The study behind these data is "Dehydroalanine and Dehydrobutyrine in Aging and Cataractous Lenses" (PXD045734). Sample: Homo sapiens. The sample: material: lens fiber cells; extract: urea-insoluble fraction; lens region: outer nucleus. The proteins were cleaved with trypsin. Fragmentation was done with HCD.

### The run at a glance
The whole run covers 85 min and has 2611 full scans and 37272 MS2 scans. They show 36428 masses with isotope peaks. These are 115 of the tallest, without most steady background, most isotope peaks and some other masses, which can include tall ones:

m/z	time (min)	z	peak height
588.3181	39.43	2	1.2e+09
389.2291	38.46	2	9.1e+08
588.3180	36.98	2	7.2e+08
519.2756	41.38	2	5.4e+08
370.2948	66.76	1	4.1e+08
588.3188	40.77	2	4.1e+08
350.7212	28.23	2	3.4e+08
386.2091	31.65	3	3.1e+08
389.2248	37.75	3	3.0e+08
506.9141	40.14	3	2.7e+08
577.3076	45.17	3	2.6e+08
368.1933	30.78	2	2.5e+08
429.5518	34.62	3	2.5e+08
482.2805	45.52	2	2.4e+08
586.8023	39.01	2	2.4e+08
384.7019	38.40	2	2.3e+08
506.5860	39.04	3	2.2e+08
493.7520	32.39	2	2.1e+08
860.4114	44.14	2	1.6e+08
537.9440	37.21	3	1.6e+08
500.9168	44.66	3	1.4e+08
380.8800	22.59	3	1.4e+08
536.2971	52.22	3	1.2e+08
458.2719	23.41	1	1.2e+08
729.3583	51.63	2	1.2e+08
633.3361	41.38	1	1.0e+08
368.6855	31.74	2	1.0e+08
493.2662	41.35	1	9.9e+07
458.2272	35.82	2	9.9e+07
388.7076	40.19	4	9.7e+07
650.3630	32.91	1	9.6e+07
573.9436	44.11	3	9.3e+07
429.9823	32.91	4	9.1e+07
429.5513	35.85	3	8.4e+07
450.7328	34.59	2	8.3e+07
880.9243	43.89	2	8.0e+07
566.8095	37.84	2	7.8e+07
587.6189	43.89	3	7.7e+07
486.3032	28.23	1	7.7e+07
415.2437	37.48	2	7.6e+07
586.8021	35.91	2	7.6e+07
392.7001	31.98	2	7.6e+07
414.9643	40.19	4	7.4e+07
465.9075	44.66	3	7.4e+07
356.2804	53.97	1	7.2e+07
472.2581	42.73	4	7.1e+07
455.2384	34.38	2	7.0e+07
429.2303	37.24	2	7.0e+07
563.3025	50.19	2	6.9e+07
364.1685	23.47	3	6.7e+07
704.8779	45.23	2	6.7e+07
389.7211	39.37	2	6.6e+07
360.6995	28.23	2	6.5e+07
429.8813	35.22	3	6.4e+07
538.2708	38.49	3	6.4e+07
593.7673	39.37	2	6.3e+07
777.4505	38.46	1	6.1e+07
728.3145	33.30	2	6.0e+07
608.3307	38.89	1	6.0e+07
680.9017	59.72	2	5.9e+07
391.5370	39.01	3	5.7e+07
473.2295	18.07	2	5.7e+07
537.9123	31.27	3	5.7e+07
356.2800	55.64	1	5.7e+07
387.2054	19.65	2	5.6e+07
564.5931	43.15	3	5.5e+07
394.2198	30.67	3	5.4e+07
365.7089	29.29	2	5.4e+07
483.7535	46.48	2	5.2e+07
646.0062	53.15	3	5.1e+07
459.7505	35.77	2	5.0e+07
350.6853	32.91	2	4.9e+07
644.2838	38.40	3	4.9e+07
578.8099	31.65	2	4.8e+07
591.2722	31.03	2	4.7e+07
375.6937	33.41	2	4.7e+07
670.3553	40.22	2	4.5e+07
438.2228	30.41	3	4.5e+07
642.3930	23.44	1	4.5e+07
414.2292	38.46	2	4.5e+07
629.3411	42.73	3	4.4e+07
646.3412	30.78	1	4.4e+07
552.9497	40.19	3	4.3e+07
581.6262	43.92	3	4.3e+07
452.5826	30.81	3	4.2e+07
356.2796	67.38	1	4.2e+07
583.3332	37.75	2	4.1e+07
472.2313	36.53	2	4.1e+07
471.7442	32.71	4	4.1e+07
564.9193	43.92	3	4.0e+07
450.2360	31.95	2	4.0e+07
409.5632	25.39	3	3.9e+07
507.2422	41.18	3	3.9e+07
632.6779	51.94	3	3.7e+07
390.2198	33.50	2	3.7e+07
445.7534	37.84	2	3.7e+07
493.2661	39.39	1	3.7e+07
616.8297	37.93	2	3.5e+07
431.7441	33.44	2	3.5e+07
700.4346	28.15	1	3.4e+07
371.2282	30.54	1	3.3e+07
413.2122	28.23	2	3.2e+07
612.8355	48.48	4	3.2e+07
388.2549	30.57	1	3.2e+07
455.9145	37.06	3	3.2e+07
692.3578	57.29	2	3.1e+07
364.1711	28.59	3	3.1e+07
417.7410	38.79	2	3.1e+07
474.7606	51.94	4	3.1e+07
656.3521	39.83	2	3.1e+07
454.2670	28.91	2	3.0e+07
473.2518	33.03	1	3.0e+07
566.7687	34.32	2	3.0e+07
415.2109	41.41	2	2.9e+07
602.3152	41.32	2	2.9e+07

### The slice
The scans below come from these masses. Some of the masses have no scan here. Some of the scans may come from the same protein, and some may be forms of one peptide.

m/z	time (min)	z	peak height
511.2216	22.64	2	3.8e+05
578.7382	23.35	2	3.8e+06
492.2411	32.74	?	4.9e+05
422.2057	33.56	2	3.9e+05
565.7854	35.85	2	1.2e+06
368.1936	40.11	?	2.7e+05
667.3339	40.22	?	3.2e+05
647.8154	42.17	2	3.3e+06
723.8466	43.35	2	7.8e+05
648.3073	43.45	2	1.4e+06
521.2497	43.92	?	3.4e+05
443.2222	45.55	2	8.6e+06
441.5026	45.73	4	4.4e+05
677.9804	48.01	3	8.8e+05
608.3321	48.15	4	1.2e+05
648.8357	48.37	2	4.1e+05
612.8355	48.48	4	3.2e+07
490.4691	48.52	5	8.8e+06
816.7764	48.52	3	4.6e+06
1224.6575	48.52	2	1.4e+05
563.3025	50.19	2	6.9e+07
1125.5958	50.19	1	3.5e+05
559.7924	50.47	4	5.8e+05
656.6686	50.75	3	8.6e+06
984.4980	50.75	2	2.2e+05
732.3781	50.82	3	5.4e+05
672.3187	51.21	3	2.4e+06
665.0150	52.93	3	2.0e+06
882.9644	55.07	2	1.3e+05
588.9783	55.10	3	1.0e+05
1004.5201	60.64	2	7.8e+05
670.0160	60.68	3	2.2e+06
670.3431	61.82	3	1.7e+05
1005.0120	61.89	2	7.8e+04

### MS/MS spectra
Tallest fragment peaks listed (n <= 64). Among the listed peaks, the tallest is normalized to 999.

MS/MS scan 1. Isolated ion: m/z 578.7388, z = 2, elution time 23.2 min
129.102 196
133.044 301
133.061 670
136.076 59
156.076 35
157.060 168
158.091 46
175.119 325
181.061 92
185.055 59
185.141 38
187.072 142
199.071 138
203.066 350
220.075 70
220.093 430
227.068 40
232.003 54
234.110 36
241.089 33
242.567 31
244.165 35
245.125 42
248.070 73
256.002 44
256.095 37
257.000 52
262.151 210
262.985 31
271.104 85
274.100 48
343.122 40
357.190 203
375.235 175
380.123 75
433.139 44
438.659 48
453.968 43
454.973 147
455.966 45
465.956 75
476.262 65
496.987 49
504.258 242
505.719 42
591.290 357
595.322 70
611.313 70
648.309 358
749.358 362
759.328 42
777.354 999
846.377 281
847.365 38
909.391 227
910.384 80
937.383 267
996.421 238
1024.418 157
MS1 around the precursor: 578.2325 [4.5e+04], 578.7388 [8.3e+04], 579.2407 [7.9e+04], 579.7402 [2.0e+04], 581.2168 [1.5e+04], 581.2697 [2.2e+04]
Best candidate: RAEFSGEC(cam)SN, 0.99
Protein: Beta-crystallin B1 (CRYBB1, P53674)
Ion assignments: C(cam) immonium 133.044 | y1 133.061 | internal-GE 187.072 | y2-NH3 203.066 | internal-C(cam)S-CO 220.075 | y2 220.093 | internal-C(cam)S 248.070 | b3 357.190 | y3 380.123 | a4 476.262 | b4 504.258 | b5 591.290 | b6 648.309 | a7 749.358 | b7 777.354 | a8 909.391 | b8 937.383 | a9 996.421 | b9 1024.418

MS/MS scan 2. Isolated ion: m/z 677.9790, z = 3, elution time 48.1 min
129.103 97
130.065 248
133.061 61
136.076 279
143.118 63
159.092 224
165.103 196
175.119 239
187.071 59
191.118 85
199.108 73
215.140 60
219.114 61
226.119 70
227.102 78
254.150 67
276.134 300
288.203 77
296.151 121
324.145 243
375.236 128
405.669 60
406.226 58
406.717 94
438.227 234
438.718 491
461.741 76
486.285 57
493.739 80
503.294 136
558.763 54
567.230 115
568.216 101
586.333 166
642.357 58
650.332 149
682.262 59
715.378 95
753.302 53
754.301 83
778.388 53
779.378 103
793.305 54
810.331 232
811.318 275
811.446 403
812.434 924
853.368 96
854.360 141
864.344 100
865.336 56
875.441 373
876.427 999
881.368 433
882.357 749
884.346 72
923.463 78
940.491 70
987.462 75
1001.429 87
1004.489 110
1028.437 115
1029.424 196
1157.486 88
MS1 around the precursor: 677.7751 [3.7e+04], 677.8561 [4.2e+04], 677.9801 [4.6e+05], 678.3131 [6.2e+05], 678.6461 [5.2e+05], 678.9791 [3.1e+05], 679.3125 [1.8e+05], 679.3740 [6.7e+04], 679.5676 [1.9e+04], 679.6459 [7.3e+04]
Best candidate: HWN(deam)EWGAFQPQM(ox)QSLR, 0.35 / HWNEWGAFQ(deam)PQM(ox)QSLR, 0.35 / HWNEWGAFQPQ(deam)M(ox)QSLR, 0.25
Protein: Beta-crystallin B1 (CRYBB1, P53674)
Ion assignments for the leading candidate: W immonium 159.092 | y1 175.119 | internal-GAF 276.134 | y2 288.203 | a2 296.151 | b2 324.145 | y3 375.236 | y7-CH4SO(2+) 406.226 | y7(2+) 438.227 | y8-NH3(2+) 493.739 | y4 503.294 | b4 568.216 | y5-CH4SO 586.333 | y5 650.332 | b5 754.301 | y6 778.388 | b6-H2O 793.305 | b6 811.318 | y7-CH4SO 811.446 | a7 854.360 | b7-H2O 864.344 | b7-NH3 865.336 | y7 875.441 | b7 882.357 | a8 1001.429 | b8 1029.424 | b9 1157.486

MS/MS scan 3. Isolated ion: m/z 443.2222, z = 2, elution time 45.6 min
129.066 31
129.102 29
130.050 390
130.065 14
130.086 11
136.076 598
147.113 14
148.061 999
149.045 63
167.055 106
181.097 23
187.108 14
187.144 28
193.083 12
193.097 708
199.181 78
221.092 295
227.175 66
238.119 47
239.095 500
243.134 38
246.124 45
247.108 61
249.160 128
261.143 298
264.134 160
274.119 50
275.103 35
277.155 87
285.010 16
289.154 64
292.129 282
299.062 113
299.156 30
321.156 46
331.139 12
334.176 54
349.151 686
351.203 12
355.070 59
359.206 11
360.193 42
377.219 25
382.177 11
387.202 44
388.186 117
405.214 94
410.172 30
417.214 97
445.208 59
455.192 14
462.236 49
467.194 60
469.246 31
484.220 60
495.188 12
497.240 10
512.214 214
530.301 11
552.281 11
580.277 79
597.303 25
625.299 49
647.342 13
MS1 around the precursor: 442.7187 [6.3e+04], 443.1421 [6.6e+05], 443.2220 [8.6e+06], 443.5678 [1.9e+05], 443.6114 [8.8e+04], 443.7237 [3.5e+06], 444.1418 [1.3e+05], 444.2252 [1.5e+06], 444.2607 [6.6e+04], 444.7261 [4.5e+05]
Best candidate: GYQYLLE, 0.45 / GYQYILE, 0.45
Protein: Beta-crystallin B1 (CRYBB1, P53674) (or a close relative)
Ion assignments for the leading candidate: y1-H2O 130.050 | Y immonium 136.076 | y1 148.061 | a2 193.097 | internal-LL-CO 199.181 | b2 221.092 | internal-LL 227.175 | y2-H2O 243.134 | internal-YL-CO 249.160 | y2 261.143 | internal-YQ-CO 264.134 | internal-YL 277.155 | internal-YQ 292.129 | a3 321.156 | b3-H2O 331.139 | b3 349.151 | internal-QYL 405.214 | internal-YQY 455.192 | a4 484.220 | b4-NH3 495.188 | b4 512.214 | a5 597.303 | b5 625.299 | y5-H2O 647.342

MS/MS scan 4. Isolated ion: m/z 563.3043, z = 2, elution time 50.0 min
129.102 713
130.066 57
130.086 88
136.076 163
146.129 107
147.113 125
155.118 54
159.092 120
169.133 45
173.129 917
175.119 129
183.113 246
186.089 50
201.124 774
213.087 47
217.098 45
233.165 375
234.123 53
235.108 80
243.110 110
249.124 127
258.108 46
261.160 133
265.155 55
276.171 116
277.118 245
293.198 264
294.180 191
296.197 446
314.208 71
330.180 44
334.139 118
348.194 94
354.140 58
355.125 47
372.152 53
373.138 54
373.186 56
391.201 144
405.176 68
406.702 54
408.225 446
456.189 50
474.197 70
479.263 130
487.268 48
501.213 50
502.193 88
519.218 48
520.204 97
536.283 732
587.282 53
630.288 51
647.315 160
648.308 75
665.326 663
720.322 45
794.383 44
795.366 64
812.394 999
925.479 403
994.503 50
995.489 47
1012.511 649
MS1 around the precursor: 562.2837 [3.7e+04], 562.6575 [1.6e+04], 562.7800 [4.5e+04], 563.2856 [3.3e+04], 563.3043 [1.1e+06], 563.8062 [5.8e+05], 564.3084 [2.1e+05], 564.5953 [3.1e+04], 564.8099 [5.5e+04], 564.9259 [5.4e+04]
Best candidate: ISLFEGANFK, 0.99
Protein: Beta-crystallin B1 (CRYBB1, P53674)
Ion assignments: y1-H2O 129.102 | y1-NH3 130.086 | y1 147.113 | a2 173.129 | b2-H2O 183.113 | internal-AN 186.089 | b2 201.124 | internal-LF-CO 233.165 | internal-GAN 243.110 | internal-FE-CO 249.124 | internal-EGA 258.108 | internal-LF 261.160 | y2-H2O 276.171 | internal-FE 277.118 | y2 294.180 | b3-H2O 296.197 | b3 314.208 | internal-SLF-H2O 330.180 | internal-FEG 334.139 | internal-SLF 348.194 | internal-EGAN 372.152 | y3-NH3 391.201 | internal-FEGA 405.176 | y7(2+) 406.702 | y3 408.225 | y4 479.263 | y5 536.283 | y6-H2O 647.315 | y6 665.326 | y7-H2O 794.383 | y7-NH3 795.366 | y7 812.394 | y8 925.479 | y9-H2O 994.503 | y9-NH3 995.489 | y9 1012.511

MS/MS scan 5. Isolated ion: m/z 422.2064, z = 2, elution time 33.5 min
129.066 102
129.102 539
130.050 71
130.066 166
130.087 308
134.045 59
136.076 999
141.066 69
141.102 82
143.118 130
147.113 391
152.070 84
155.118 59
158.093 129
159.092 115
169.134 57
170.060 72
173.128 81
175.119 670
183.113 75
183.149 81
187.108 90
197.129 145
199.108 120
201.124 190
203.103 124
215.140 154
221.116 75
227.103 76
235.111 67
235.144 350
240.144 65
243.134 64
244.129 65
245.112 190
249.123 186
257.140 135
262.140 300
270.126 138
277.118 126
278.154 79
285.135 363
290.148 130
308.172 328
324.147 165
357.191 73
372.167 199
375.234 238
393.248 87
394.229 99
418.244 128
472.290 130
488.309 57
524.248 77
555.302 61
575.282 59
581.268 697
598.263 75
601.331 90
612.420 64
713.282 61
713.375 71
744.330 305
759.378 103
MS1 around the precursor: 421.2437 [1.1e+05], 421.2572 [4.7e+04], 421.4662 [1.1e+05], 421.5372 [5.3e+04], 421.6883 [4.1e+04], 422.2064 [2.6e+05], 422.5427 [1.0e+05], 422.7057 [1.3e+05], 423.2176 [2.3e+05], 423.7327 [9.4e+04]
Best candidate: VYGFSDR, 0.99
Protein: Beta-crystallin B1 (CRYBB1, P53674)
Ion assignments: Y immonium 136.076 | y1-NH3 158.093 | y1 175.119 | a2 235.144 | y2 290.148 | y4 524.248 | y5 581.268 | y6 744.330

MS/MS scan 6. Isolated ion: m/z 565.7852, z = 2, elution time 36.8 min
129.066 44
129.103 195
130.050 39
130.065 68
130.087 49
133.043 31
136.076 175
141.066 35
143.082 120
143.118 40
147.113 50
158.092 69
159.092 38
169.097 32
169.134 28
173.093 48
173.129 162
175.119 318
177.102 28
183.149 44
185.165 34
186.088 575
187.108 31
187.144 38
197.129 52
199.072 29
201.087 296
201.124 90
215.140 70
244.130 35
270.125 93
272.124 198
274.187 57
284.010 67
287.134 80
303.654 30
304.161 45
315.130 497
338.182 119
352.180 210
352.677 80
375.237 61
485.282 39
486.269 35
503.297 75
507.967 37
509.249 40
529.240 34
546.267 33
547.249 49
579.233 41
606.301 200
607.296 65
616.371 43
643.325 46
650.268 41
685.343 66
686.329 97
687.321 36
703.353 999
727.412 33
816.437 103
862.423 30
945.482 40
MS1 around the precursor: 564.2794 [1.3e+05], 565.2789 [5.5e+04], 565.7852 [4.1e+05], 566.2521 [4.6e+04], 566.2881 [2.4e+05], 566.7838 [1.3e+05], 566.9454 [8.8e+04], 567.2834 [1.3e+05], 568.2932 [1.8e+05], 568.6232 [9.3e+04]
Best candidate: (carb)-AAELPPGNYR, 0.85
Protein: Beta-crystallin B1 (CRYBB1, P53674)
Ion assignments: Y immonium 136.076 | a2 158.092 | internal-AE-CO 173.093 | y1 175.119 | b2 186.088 | internal-AE 201.087 | a3 287.134 | y5(2+) 303.654 | b3 315.130 | y2 338.182 | y6(2+) 352.180 | y4 509.249 | internal-PPGNY 529.240 | y5 606.301 | y6-NH3 686.329 | y6 703.353 | y7 816.437 | y8 945.482

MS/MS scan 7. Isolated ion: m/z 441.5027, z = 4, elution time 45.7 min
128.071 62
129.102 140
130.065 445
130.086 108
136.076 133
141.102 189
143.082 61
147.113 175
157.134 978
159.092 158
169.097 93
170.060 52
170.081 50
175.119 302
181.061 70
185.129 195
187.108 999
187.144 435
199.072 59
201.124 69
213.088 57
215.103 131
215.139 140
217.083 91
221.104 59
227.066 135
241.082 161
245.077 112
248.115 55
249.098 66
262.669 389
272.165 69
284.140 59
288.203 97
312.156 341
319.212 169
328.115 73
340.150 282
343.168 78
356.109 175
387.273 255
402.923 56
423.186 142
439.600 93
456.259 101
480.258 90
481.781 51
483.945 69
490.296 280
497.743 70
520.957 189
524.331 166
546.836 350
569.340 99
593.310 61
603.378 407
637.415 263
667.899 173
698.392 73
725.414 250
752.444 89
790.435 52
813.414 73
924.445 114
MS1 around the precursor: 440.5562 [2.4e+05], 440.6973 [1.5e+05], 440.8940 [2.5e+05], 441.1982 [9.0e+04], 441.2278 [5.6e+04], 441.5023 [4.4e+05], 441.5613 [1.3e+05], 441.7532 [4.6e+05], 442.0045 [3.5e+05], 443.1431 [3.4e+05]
Best candidate: AIEN(deam)ELLARN(deam)IHVIR, 0.98
Protein: Glutathione synthetase (GSS, P48637)
Ion assignments: a2 157.134 | y1 175.119 | b2 185.129 | internal-EN(deam)-CO 217.083 | internal-EN(deam)-H2O 227.066 | internal-EN(deam) 245.077 | y4(2+) 262.669 | y2 288.203 | y5(2+) 319.212 | y3 387.273 | internal-LARN(deam) 456.259 | y8-NH3(2+) 481.781 | y12(3+) 483.945 | y8(2+) 490.296 | y4 524.331 | y9(2+) 546.836 | y10(2+) 603.378 | y5 637.415 | y11(2+) 667.899 | y12(2+) 725.414 | y6 752.444

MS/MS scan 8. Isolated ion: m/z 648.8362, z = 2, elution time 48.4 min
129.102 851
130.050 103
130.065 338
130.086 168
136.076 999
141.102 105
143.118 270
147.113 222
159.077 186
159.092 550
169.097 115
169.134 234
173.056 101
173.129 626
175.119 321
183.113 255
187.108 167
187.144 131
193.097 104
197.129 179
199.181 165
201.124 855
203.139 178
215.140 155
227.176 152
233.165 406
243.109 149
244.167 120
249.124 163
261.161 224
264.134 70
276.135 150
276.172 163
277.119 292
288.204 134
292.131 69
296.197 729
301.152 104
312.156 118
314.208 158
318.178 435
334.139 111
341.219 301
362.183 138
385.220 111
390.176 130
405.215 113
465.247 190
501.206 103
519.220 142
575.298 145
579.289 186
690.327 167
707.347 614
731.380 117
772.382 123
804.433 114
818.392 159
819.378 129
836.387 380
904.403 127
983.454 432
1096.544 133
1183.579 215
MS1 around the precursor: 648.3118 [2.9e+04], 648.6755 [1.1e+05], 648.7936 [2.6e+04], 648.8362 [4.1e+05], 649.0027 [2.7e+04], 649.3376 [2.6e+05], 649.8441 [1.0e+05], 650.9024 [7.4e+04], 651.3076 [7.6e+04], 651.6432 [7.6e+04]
Against scan 4, the neutral mass is about 171.06 Da heavier. Recurring here: scan 4's b2 and b3. Shifted by that mass: scan 4's y1 to 318.178 (y3 here), y2 to 465.247 (y4 here), y3 to 579.289 (y5 here), y5 to 707.347 (y7 here), y6 to 836.387 (y8 here).
Best candidate: ISLFEGANFKGN, 0.99
Protein: Beta-crystallin B1 (CRYBB1, P53674)
Ion assignments: y2-NH3 173.056 | a2 173.129 | b2-H2O 183.113 | b2 201.124 | internal-GAN 243.109 | b3-H2O 296.197 | y3-NH3 301.152 | b3 314.208 | y3 318.178 | internal-FEG 334.139 | internal-GANF 390.176 | y4 465.247 | y5 579.289 | y7-NH3 690.327 | y7 707.347 | y8 836.387 | y9 983.454 | y10 1096.544 | y11 1183.579

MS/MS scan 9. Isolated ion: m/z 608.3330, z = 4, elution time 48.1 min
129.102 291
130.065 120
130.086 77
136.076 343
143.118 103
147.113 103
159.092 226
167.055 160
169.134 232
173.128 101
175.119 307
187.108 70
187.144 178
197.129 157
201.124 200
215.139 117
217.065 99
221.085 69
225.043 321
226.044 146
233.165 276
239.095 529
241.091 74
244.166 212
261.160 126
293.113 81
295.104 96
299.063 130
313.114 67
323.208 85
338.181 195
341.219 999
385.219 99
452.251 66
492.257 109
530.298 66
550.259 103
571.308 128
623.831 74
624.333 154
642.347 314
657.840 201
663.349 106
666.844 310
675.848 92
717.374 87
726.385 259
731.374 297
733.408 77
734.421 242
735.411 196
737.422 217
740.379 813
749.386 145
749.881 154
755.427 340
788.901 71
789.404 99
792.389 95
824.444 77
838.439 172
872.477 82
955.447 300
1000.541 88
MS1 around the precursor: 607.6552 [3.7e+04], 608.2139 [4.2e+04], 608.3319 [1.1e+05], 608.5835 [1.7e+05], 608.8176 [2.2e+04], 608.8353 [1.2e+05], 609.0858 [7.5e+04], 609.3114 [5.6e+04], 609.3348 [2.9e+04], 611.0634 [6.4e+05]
Best candidate: none found

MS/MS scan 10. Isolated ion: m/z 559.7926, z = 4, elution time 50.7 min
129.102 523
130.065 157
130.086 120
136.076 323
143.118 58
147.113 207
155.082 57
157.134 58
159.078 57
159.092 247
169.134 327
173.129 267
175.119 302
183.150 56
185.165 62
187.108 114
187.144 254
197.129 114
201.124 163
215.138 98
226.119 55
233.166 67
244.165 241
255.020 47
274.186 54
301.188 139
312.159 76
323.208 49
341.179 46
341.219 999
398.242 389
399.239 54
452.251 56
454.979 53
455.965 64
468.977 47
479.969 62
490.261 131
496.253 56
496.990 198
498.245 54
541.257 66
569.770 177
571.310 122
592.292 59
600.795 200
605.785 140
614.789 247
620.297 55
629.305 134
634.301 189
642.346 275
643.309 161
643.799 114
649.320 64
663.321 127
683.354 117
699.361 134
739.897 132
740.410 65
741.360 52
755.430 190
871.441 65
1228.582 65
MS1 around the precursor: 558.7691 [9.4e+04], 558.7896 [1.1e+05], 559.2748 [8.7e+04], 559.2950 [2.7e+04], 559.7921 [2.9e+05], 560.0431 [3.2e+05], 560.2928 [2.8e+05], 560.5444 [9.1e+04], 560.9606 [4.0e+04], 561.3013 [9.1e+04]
Best candidate: no peptide assigned

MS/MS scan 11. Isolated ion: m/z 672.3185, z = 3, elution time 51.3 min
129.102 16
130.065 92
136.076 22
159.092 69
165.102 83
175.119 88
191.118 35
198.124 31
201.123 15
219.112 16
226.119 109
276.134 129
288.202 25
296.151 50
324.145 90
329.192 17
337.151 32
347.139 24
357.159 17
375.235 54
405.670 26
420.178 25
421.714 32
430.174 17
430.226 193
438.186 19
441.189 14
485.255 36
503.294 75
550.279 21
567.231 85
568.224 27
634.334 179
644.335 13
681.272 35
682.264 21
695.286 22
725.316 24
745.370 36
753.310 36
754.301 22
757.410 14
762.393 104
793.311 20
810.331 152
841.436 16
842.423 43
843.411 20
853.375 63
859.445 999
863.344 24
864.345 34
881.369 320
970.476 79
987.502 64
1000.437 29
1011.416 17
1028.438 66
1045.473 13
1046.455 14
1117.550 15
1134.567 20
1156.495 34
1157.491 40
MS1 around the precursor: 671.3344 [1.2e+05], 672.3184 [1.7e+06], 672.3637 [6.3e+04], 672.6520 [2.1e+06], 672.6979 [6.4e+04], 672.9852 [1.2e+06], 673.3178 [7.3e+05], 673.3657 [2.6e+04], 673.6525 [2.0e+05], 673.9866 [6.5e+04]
Best candidate: HWNEWGAFQPQMQSLR, 0.99
Protein: Beta-crystallin B1 (CRYBB1, P53674)
Ion assignments: W immonium 159.092 | y1 175.119 | internal-AF-CO 191.118 | internal-QP-CO 198.124 | internal-SL 201.123 | internal-AF 219.112 | internal-QP 226.119 | internal-FQ 276.134 | y2 288.202 | a2 296.151 | b2 324.145 | internal-MQS 347.139 | internal-PQM 357.159 | y3 375.235 | b6(2+) 405.670 | b3-H2O 420.178 | y7-NH3(2+) 421.714 | internal-WNE 430.174 | y7(2+) 430.226 | b3 438.186 | b7(2+) 441.189 | y8-H2O(2+) 485.255 | y4 503.294 | b4 567.231 | y5 634.334 | a5 725.316 | y6-NH3 745.370 | b5 753.310 | y6 762.393 | b6-NH3 793.311 | b6 810.331 | y7-H2O 841.436 | y7-NH3 842.423 | a7 853.375 | y7 859.445 | b7-NH3 864.345 | b7 881.369 | y8-NH3 970.476 | y8 987.502 | a8 1000.437 | b8-NH3 1011.416 | b8 1028.438 | y9-NH3 1117.550 | y9 1134.567 | b9 1156.495 | b9 isotope 1157.491

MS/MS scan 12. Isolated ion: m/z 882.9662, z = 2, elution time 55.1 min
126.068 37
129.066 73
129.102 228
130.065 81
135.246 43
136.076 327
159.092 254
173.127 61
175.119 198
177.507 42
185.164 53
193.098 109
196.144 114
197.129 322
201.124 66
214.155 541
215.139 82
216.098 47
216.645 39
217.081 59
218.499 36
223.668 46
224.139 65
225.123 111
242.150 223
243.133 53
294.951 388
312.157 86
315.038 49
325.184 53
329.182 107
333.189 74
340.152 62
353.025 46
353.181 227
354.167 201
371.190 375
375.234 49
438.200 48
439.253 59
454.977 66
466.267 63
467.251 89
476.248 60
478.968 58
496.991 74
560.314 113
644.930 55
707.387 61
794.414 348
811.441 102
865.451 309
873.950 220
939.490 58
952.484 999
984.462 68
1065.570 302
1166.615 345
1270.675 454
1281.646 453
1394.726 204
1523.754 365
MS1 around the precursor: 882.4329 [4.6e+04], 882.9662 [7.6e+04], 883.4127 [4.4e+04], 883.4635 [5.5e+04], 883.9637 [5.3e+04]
Best candidate: QIEIN(deam)TISASFGGLASR, 0.99
Protein: Glutathione synthetase (GSS, P48637)
Ion assignments: internal-IS-CO 173.127 | y1 175.119 | internal-TI-H2O 197.129 | internal-IS 201.124 | a2 214.155 | internal-TI 215.139 | internal-N(deam)T 217.081 | b2-H2O 224.139 | b2-NH3 225.123 | b2 242.150 | internal-IE 243.133 | internal-GLAS 329.182 | y3 333.189 | b3-H2O 353.181 | b3-NH3 354.167 | b3 371.190 | b4-H2O 466.267 | b4-NH3 467.251 | y6 560.314 | y7 707.387 | y8 794.414 | y9 865.451 | prec-H2O(2+) 873.950 | y10 952.484 | y11 1065.570 | y12 1166.615 | y13 1281.646 | y14 1394.726 | y15 1523.754

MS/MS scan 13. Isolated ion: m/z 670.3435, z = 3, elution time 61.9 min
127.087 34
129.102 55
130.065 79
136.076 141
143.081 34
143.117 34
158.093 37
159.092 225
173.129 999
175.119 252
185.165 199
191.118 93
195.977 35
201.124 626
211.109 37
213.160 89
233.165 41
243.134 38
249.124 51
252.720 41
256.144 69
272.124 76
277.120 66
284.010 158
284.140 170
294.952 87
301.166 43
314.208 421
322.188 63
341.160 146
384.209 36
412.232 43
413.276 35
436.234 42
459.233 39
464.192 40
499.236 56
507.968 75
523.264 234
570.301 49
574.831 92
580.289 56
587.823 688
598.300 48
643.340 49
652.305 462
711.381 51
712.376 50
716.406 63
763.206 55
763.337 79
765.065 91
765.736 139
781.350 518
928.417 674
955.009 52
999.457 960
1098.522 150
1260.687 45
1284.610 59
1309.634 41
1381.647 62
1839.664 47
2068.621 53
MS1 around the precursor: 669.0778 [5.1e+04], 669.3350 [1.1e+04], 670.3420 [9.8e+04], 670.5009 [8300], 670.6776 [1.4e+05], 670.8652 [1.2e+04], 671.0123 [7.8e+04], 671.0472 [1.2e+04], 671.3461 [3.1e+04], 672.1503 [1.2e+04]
Best candidate: SIIVSAGPWVAFEQ(deam)SNFR, 0.99
Protein: Beta-crystallin B1 (CRYBB1, P53674)
Ion assignments: y1-NH3 158.093 | W immonium 159.092 | a2 173.129 | y1 175.119 | internal-IV-CO 185.165 | b2 201.124 | internal-IV 213.160 | internal-FE-CO 249.124 | internal-PW-CO 256.144 | internal-FE 277.120 | internal-PW 284.140 | b3 314.208 | y2 322.188 | internal-GPW 341.160 | b4 413.276 | y3 436.234 | y4 523.264 | y5 652.305 | y6-H2O 763.337 | y6 781.350 | y7 928.417 | y8 999.457 | y9 1098.522 | y10 1284.610 | y11 1381.647

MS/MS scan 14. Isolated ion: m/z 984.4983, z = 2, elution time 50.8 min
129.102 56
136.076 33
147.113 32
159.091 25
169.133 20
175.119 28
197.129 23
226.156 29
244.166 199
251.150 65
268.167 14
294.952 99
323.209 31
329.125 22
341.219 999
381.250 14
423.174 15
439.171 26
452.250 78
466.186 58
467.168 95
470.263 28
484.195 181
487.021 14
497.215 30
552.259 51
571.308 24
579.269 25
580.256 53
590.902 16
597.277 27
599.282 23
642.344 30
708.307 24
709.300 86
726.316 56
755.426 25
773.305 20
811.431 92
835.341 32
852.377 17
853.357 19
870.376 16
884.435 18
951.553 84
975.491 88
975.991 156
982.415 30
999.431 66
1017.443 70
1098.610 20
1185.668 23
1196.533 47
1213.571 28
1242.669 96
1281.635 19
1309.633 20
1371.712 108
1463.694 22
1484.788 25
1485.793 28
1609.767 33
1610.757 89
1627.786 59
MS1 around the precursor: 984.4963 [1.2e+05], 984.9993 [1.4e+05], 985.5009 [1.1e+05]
Best candidate: QW(diox)HLEGSFPVLATEPPK, 0.90
Protein: Beta-crystallin B1 (CRYBB1, P53674)
Ion assignments: y1-H2O 129.102 | y1 147.113 | W immonium 159.091 | internal-PV-CO 169.133 | internal-PV 197.129 | y2-H2O 226.156 | y2 244.166 | internal-HL 251.150 | y3-H2O 323.209 | b2-H2O 329.125 | y3 341.219 | internal-PVLA 381.250 | y4-H2O 452.250 | b3-H2O 466.186 | b3-NH3 467.168 | y4 470.263 | b3 484.195 | y5 571.308 | b4-H2O 579.269 | b4-NH3 580.256 | b4 597.277 | y6 642.344 | b5-H2O 708.307 | b5-NH3 709.300 | b5 726.316 | y7 755.426 | y15(2+) 811.431 | b7-H2O 852.377 | b7-NH3 853.357 | b7 870.376 | y9 951.553 | prec-H2O(2+) 975.491 | prec-NH3(2+) 975.991 | b8-H2O 999.431 | b8 1017.443 | y10 1098.610 | y11 1185.668 | b10-NH3 1196.533 | b10 1213.571 | y12 1242.669 | b11-NH3 1309.633 | y13 1371.712 | y14 1484.788 | y14 isotope 1485.793 | b14-H2O 1609.767 | b14-NH3 1610.757 | b14 1627.786

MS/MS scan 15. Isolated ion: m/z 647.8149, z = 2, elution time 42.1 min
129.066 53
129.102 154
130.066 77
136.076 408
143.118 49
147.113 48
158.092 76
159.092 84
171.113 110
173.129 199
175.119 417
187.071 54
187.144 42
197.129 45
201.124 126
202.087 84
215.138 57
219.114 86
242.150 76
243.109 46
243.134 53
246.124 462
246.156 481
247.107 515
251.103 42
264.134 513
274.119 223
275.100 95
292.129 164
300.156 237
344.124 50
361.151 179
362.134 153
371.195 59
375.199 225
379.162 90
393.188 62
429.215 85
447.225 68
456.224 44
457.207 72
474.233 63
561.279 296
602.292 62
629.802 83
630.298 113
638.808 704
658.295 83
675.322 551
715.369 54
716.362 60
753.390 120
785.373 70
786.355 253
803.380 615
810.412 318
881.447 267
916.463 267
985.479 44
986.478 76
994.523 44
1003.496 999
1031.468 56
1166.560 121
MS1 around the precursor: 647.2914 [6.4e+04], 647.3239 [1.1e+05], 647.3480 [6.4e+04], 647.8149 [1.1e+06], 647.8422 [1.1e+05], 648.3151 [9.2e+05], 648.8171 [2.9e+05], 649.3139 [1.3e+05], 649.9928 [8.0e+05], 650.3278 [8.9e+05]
Best candidate: QYSLQNWEAR, 0.99
Protein: Glutathione synthetase (GSS, P48637)
Ion assignments: Y immonium 136.076 | y1-NH3 158.092 | W immonium 159.092 | internal-SL-CO 173.129 | y1 175.119 | internal-SL 201.124 | internal-LQ 242.150 | internal-QN 243.109 | y2 246.156 | internal-YS 251.103 | a2 264.134 | b2-H2O 274.119 | b2-NH3 275.100 | b2 292.129 | b3-H2O 361.151 | b3-NH3 362.134 | y3 375.199 | b3 379.162 | y6-H2O(2+) 393.188 | b4-H2O 474.233 | y4 561.279 | b5-H2O 602.292 | prec-H2O(2+) 638.808 | y5-NH3 658.295 | y5 675.322 | y6-H2O 785.373 | y6-NH3 786.355 | y6 803.380 | y7 916.463 | y8-H2O 985.479 | y8-NH3 986.478 | y8 1003.496 | b8-H2O 1031.468 | y9 1166.560

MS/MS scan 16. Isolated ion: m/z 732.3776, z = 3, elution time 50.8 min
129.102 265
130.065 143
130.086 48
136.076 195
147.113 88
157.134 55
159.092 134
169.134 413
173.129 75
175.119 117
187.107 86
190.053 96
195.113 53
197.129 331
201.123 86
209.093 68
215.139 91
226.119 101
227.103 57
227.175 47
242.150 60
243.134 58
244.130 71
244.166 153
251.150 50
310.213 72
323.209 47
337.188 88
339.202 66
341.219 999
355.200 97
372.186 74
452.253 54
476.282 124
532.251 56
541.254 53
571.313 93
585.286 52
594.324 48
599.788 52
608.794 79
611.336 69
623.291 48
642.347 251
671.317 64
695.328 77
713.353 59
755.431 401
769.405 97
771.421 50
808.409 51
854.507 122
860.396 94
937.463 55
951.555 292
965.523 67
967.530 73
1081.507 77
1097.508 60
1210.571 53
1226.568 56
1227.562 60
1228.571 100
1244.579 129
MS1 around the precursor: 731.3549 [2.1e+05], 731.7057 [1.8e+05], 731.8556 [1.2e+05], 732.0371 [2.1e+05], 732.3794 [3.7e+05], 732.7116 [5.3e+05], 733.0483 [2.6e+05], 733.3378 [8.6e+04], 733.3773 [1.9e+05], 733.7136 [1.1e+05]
Best candidate: unknown

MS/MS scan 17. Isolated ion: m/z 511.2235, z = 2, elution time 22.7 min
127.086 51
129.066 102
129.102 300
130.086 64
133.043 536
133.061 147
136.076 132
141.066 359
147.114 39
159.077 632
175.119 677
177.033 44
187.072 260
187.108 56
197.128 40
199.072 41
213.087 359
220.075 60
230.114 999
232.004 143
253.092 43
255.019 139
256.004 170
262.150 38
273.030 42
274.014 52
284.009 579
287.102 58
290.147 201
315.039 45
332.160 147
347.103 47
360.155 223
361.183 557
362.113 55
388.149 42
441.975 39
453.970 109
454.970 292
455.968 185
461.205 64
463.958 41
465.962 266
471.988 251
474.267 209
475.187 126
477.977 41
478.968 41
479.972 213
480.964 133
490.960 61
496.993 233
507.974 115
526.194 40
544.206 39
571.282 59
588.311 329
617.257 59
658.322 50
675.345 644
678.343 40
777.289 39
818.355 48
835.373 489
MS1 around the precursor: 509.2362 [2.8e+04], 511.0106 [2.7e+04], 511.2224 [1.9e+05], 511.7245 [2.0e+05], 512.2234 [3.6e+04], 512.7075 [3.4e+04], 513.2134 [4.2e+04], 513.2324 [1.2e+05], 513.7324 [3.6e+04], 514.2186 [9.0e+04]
Best candidate: GEC(cam)SNLADR, 0.99
Protein: Beta-crystallin B1 (CRYBB1, P53674)
Ion assignments: C(cam) immonium 133.043 | a2 159.077 | y1 175.119 | b2 187.072 | y2 290.147 | b3 347.103 | y3 361.183 | internal-C(cam)SN 362.113 | y4 474.267 | y5-NH3 571.282 | y5 588.311 | y6-NH3 658.322 | y6 675.345 | y7-NH3 818.355 | y7 835.373

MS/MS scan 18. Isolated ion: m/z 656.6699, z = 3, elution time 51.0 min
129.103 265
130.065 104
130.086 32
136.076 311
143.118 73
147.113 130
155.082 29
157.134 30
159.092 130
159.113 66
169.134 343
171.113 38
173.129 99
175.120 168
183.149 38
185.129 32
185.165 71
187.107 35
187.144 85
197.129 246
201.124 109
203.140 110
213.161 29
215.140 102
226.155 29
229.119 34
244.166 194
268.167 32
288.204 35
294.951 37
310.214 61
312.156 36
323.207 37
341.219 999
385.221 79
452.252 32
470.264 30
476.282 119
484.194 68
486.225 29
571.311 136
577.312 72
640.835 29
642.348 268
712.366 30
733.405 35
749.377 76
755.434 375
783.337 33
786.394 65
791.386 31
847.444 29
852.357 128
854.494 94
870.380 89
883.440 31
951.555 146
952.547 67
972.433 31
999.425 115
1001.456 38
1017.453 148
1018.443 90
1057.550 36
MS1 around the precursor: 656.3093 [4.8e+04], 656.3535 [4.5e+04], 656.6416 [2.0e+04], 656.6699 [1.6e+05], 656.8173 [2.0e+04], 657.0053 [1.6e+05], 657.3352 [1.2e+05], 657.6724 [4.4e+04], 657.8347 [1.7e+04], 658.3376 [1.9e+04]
Same neutral mass as scan 14, at another charge and at about the same time. Recurring here: that scan's y1, y2, y3, y4, y5, y6, y7 and y9.
Best candidate: QW(diox)HLEGSFPVLATEPPK, 0.85
Protein: Beta-crystallin B1 (CRYBB1, P53674)
Ion assignments: y1-H2O 129.103 | y1-NH3 130.086 | y1 147.113 | internal-LA-CO 157.134 | W immonium 159.092 | internal-PV-CO 169.134 | y3(2+) 171.113 | internal-LA 185.129 | internal-VL-CO 185.165 | internal-PV 197.129 | internal-VL 213.161 | y2-H2O 226.155 | y2 244.166 | internal-PVL 310.214 | y3-H2O 323.207 | y3 341.219 | y4-H2O 452.252 | y4 470.264 | y9(2+) 476.282 | b3 484.194 | y5 571.311 | y6 642.348 | y7 755.434 | b6 783.337 | b7-H2O 852.357 | y8 854.494 | b7 870.380 | y9 951.555 | b8-H2O 999.425 | b8 1017.453

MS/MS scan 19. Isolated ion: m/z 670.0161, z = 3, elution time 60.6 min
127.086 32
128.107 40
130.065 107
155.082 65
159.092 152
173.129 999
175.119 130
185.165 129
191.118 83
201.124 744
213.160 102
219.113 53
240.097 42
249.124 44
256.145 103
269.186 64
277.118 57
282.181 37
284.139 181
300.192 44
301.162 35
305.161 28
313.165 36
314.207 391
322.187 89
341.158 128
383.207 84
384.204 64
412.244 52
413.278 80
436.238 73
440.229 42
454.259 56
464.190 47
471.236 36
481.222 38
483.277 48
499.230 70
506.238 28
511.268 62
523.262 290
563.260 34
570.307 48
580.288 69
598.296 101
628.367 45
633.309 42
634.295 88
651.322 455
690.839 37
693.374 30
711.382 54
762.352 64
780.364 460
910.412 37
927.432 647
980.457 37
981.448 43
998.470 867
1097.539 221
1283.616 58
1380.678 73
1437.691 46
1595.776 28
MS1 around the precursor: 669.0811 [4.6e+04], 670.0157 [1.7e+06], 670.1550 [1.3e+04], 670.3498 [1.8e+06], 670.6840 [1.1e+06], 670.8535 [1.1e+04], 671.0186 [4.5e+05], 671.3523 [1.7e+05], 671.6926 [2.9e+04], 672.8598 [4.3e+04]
Relative to scan 13, the neutral mass is about 0.98 Da lighter. Recurring here: that scan's b2, b3, b4, y1, y2 and y4. Shifted by that mass: scan 13's y5 to 651.322, y6 to 780.364, y7 to 927.432, y8 to 998.470, y9 to 1097.539.
Best candidate: SIIVSAGPWVAFEQSNFR, 0.99
Protein: Beta-crystallin B1 (CRYBB1, P53674)
Ion assignments: internal-GP-CO 127.086 | internal-GP 155.082 | W immonium 159.092 | a2 173.129 | y1 175.119 | internal-IV-CO 185.165 | internal-AF-CO 191.118 | b2 201.124 | internal-IV 213.160 | internal-AF 219.113 | internal-FE-CO 249.124 | internal-PW-CO 256.145 | internal-FE 277.118 | internal-IVS-H2O 282.181 | internal-PW 284.139 | internal-IVS 300.192 | y2-NH3 305.161 | b3 314.207 | y2 322.187 | internal-PWV 383.207 | b4 413.278 | internal-GPWV 440.229 | y4-NH3 506.238 | y4 523.262 | b7 628.367 | y5-H2O 633.309 | y5-NH3 634.295 | y5 651.322 | y11(2+) 690.839 | y6-H2O 762.352 | y6 780.364 | y7-NH3 910.412 | y7 927.432 | y8-H2O 980.457 | y8-NH3 981.448 | y8 998.470 | y9 1097.539 | y10 1283.616 | y11 1380.678 | y12 1437.691 | y14 1595.776

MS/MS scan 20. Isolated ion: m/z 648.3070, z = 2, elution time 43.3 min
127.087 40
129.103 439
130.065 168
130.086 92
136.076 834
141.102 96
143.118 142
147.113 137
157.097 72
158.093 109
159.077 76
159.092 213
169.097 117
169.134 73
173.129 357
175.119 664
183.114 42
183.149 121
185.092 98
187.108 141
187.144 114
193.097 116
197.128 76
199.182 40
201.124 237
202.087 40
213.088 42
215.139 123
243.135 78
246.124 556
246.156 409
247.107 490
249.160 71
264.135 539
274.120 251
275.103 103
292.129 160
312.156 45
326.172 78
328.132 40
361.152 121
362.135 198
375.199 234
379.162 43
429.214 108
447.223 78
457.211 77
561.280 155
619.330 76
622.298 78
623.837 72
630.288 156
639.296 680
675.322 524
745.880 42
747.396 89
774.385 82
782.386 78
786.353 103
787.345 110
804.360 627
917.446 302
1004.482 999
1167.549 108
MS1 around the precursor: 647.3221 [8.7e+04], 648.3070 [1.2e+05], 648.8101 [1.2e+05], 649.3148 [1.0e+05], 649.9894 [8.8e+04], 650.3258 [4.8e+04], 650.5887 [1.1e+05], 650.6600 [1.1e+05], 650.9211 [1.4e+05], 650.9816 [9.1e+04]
Against scan 15, this peptide measures about 0.98 Da heavier. Recurring here: that scan's b2, b3, y1, y2, y3, y4 and y5. Shifted by that mass: that scan's y6 to 804.360, y7 to 917.446, y8 to 1004.482, y9 to 1167.549.
Best candidate: QYSLQ(deam)NWEAR, 0.98
Protein: Glutathione synthetase (GSS, P48637)
Ion assignments: Y immonium 136.076 | y1-NH3 158.093 | W immonium 159.092 | internal-SL-CO 173.129 | y1 175.119 | internal-SL-H2O 183.114 | internal-SL 201.124 | internal-LQ(deam)-CO 215.139 | internal-LQ(deam) 243.135 | y2 246.156 | a2 264.135 | b2-H2O 274.120 | b2-NH3 275.103 | b2 292.129 | b3-H2O 361.152 | b3-NH3 362.135 | y3 375.199 | b3 379.162 | y4 561.280 | prec-H2O(2+) 639.296 | y5 675.322 | y6-H2O 786.353 | y6-NH3 787.345 | y6 804.360 | y7 917.446 | y8 1004.482 | y9 1167.549

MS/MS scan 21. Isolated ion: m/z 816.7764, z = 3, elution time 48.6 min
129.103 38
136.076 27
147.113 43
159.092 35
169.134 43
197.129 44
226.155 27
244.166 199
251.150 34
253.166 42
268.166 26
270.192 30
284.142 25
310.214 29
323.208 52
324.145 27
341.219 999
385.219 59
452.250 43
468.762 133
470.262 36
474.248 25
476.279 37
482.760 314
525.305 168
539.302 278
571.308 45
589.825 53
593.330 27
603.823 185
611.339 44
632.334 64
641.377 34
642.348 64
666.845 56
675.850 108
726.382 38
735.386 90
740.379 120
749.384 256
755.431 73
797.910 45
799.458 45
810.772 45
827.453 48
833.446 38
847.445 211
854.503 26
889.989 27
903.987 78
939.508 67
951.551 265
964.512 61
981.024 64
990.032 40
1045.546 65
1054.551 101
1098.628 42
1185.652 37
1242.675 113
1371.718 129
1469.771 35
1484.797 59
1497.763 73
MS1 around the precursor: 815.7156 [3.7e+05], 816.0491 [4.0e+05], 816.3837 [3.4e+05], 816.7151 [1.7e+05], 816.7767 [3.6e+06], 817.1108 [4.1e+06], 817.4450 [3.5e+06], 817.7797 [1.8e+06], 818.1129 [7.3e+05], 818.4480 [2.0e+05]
Relative to scan 18, the neutral mass is about 480.32 Da heavier. The peaks in common include scan 18's y3, y4, y5, y6, y7, y8, y9 and y9(2+). Shifted by that mass: that scan's b3 to 964.512 (b7 here), b8 to 1497.763 (b12 here).
Best candidate: LRDKQWHLEGSFPVLATEPPK, 0.99
Protein: Beta-crystallin B1 (CRYBB1, P53674)
Ion assignments: y1-H2O 129.103 | y1 147.113 | W immonium 159.092 | internal-PV-CO 169.134 | internal-PV 197.129 | y2-H2O 226.155 | y2 244.166 | internal-HL 251.150 | b2-NH3 253.166 | b2 270.192 | internal-PVL 310.214 | y3-H2O 323.208 | internal-WH 324.145 | y3 341.219 | b3 385.219 | y4-H2O 452.250 | y4 470.262 | b7-NH3(2+) 474.248 | y9(2+) 476.279 | b7(2+) 482.760 | b8(2+) 539.302 | y5 571.308 | y11(2+) 593.330 | b9(2+) 603.823 | internal-PVLATE 611.339 | b10(2+) 632.334 | b5 641.377 | y6 642.348 | b11-H2O(2+) 666.845 | b11(2+) 675.850 | b12-H2O(2+) 740.379 | b12(2+) 749.384 | y7 755.431 | b13(2+) 797.910 | a6 799.458 | prec-H2O(3+) 810.772 | b6 827.453 | b14(2+) 847.445 | y8 854.503 | b15(2+) 903.987 | b16(2+) 939.508 | y9 951.551 | b7 964.512 | b17-H2O(2+) 981.024 | b17(2+) 990.032 | b18-H2O(2+) 1045.546 | b18(2+) 1054.551 | y10 1098.628 | y11 1185.652 | y12 1242.675 | y13 1371.718 | a12 1469.771 | y14 1484.797 | b12 1497.763

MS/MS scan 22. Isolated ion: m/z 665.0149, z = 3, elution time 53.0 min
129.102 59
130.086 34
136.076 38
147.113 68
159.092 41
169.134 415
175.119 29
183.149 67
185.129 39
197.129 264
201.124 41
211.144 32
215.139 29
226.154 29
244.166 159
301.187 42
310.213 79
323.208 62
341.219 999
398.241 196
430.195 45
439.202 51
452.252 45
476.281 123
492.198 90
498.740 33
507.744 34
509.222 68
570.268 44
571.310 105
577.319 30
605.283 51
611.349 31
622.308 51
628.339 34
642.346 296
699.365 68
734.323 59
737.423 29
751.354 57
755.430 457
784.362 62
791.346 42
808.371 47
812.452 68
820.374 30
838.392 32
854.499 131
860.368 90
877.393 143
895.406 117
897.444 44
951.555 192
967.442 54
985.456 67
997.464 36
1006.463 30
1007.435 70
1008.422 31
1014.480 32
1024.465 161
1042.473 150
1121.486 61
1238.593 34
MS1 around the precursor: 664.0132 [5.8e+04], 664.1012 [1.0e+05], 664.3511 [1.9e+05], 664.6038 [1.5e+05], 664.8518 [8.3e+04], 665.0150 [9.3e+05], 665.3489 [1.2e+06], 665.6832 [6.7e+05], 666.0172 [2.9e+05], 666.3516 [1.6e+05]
Best candidate: QWH(cam)LEGSFPVLATEPPK, 0.50 / (cam)-QWHLEGSFPVLATEPPK, 0.25
Protein: Beta-crystallin B1 (CRYBB1, P53674), if the peptide is right
Ion assignments for the leading candidate: y1-H2O 129.102 | y1-NH3 130.086 | y1 147.113 | W immonium 159.092 | internal-PV-CO 169.134 | internal-LA 185.129 | internal-PV 197.129 | y2-H2O 226.154 | y2 244.166 | internal-PVL 310.213 | y3-H2O 323.208 | y3 341.219 | b7-H2O(2+) 439.202 | y4-H2O 452.252 | y9(2+) 476.281 | b3-NH3 492.198 | b3 509.222 | b9(2+) 570.268 | y5 571.310 | b4-NH3 605.283 | b4 622.308 | y6 642.346 | b5-NH3 734.323 | y7-H2O 737.423 | b5 751.354 | y7 755.430 | b6-NH3 791.346 | b6 808.371 | y8 854.499 | b7-H2O 877.393 | b7 895.406 | y9 951.555 | a8 1014.480 | b8-H2O 1024.465 | b8 1042.473 | b10 1238.593

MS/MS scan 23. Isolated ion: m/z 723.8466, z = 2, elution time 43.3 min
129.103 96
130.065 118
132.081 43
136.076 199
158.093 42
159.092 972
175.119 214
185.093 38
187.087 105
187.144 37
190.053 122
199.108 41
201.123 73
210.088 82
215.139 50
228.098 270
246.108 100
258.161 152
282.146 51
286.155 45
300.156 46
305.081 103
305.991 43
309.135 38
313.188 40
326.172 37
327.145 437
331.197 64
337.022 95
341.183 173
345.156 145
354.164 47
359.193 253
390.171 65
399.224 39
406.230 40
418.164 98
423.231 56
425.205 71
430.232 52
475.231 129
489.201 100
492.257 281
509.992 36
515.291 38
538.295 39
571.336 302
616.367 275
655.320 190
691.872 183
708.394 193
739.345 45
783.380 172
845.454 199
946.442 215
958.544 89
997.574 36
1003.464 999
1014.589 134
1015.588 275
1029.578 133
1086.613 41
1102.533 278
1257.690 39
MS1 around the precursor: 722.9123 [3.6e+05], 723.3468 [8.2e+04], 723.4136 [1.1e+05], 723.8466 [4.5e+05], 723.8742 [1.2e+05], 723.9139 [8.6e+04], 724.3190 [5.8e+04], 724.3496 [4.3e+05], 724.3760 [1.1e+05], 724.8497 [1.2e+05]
Best candidate: GTWVGYQYPGYR, 0.99
Protein: Beta-crystallin B1 (CRYBB1, P53674) (or a close relative)
Ion assignments: Y immonium 136.076 | y1-NH3 158.093 | W immonium 159.092 | y1 175.119 | internal-WV-CO 258.161 | internal-WV 286.155 | b3-H2O 327.145 | b3 345.156 | y4-NH3 475.231 | y4 492.257 | y5 655.320 | y6 783.380 | y7 946.442 | y8 1003.464 | y9 1102.533

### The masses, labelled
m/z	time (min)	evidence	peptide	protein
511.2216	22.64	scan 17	GEC(cam)SNLADR	CRYBB1
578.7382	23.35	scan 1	RAEFSGEC(cam)SN	CRYBB1
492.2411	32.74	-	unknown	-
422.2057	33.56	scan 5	VYGFSDR	CRYBB1
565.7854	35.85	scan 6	(carb)-AAELPPGNYR	CRYBB1
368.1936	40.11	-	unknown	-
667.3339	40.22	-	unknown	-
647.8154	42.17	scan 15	QYSLQNWEAR	GSS
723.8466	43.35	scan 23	GTWVGYQYPGYR	CRYBB1 (or a close relative)
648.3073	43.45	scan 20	QYSLQ(deam)NWEAR	GSS
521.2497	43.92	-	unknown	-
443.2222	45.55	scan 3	GYQYLLE (I or L uncertain)	CRYBB1 (or a close relative)
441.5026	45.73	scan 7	AIEN(deam)ELLARN(deam)IHVIR	GSS
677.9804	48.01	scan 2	HWN(deam)EWGAFQPQM(ox)QSLR (site uncertain)	CRYBB1
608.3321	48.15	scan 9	unknown	-
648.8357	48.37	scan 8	ISLFEGANFKGN	CRYBB1
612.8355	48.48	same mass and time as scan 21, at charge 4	LRDKQWHLEGSFPVLATEPPK	CRYBB1
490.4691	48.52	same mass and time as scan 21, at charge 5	LRDKQWHLEGSFPVLATEPPK	CRYBB1
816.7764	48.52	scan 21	LRDKQWHLEGSFPVLATEPPK	CRYBB1
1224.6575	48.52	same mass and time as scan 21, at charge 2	LRDKQWHLEGSFPVLATEPPK	CRYBB1
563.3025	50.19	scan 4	ISLFEGANFK	CRYBB1
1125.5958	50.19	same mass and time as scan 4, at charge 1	ISLFEGANFK	CRYBB1
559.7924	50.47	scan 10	unknown	-
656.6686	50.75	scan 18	QW(diox)HLEGSFPVLATEPPK	CRYBB1
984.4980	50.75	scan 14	QW(diox)HLEGSFPVLATEPPK	CRYBB1
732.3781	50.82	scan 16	unknown	-
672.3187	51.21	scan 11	HWNEWGAFQPQMQSLR	CRYBB1
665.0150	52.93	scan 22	QWH(cam)LEGSFPVLATEPPK (only a guess)	CRYBB1, if the peptide is right
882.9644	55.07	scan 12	QIEIN(deam)TISASFGGLASR	GSS
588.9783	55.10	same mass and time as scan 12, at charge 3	QIEIN(deam)TISASFGGLASR	GSS
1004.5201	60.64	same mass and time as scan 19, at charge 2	SIIVSAGPWVAFEQSNFR	CRYBB1
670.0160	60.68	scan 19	SIIVSAGPWVAFEQSNFR	CRYBB1
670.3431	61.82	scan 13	SIIVSAGPWVAFEQ(deam)SNFR	CRYBB1
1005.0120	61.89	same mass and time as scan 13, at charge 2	SIIVSAGPWVAFEQ(deam)SNFR	CRYBB1

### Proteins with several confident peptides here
- Scans 1, 2, 3, 4, 5, 6, 8, 11, 13, 14, 17, 18, 19, 21 and 23: 12 peptides of Beta-crystallin B1 (CRYBB1, P53674). These scans cover residues 51-60, 73-86, 93-110, 151-162, 176-182, 191-209, 215-230 and 232-252 of its 252 residues. 2 of the peptides could also come from a close relative. Scan 22 may belong here too.
- Scans 7, 12, 15 and 20: 3 peptides of Glutathione synthetase (GSS, P48637). These scans cover residues 142-158, 222-236 and 274-283 of its 474 residues.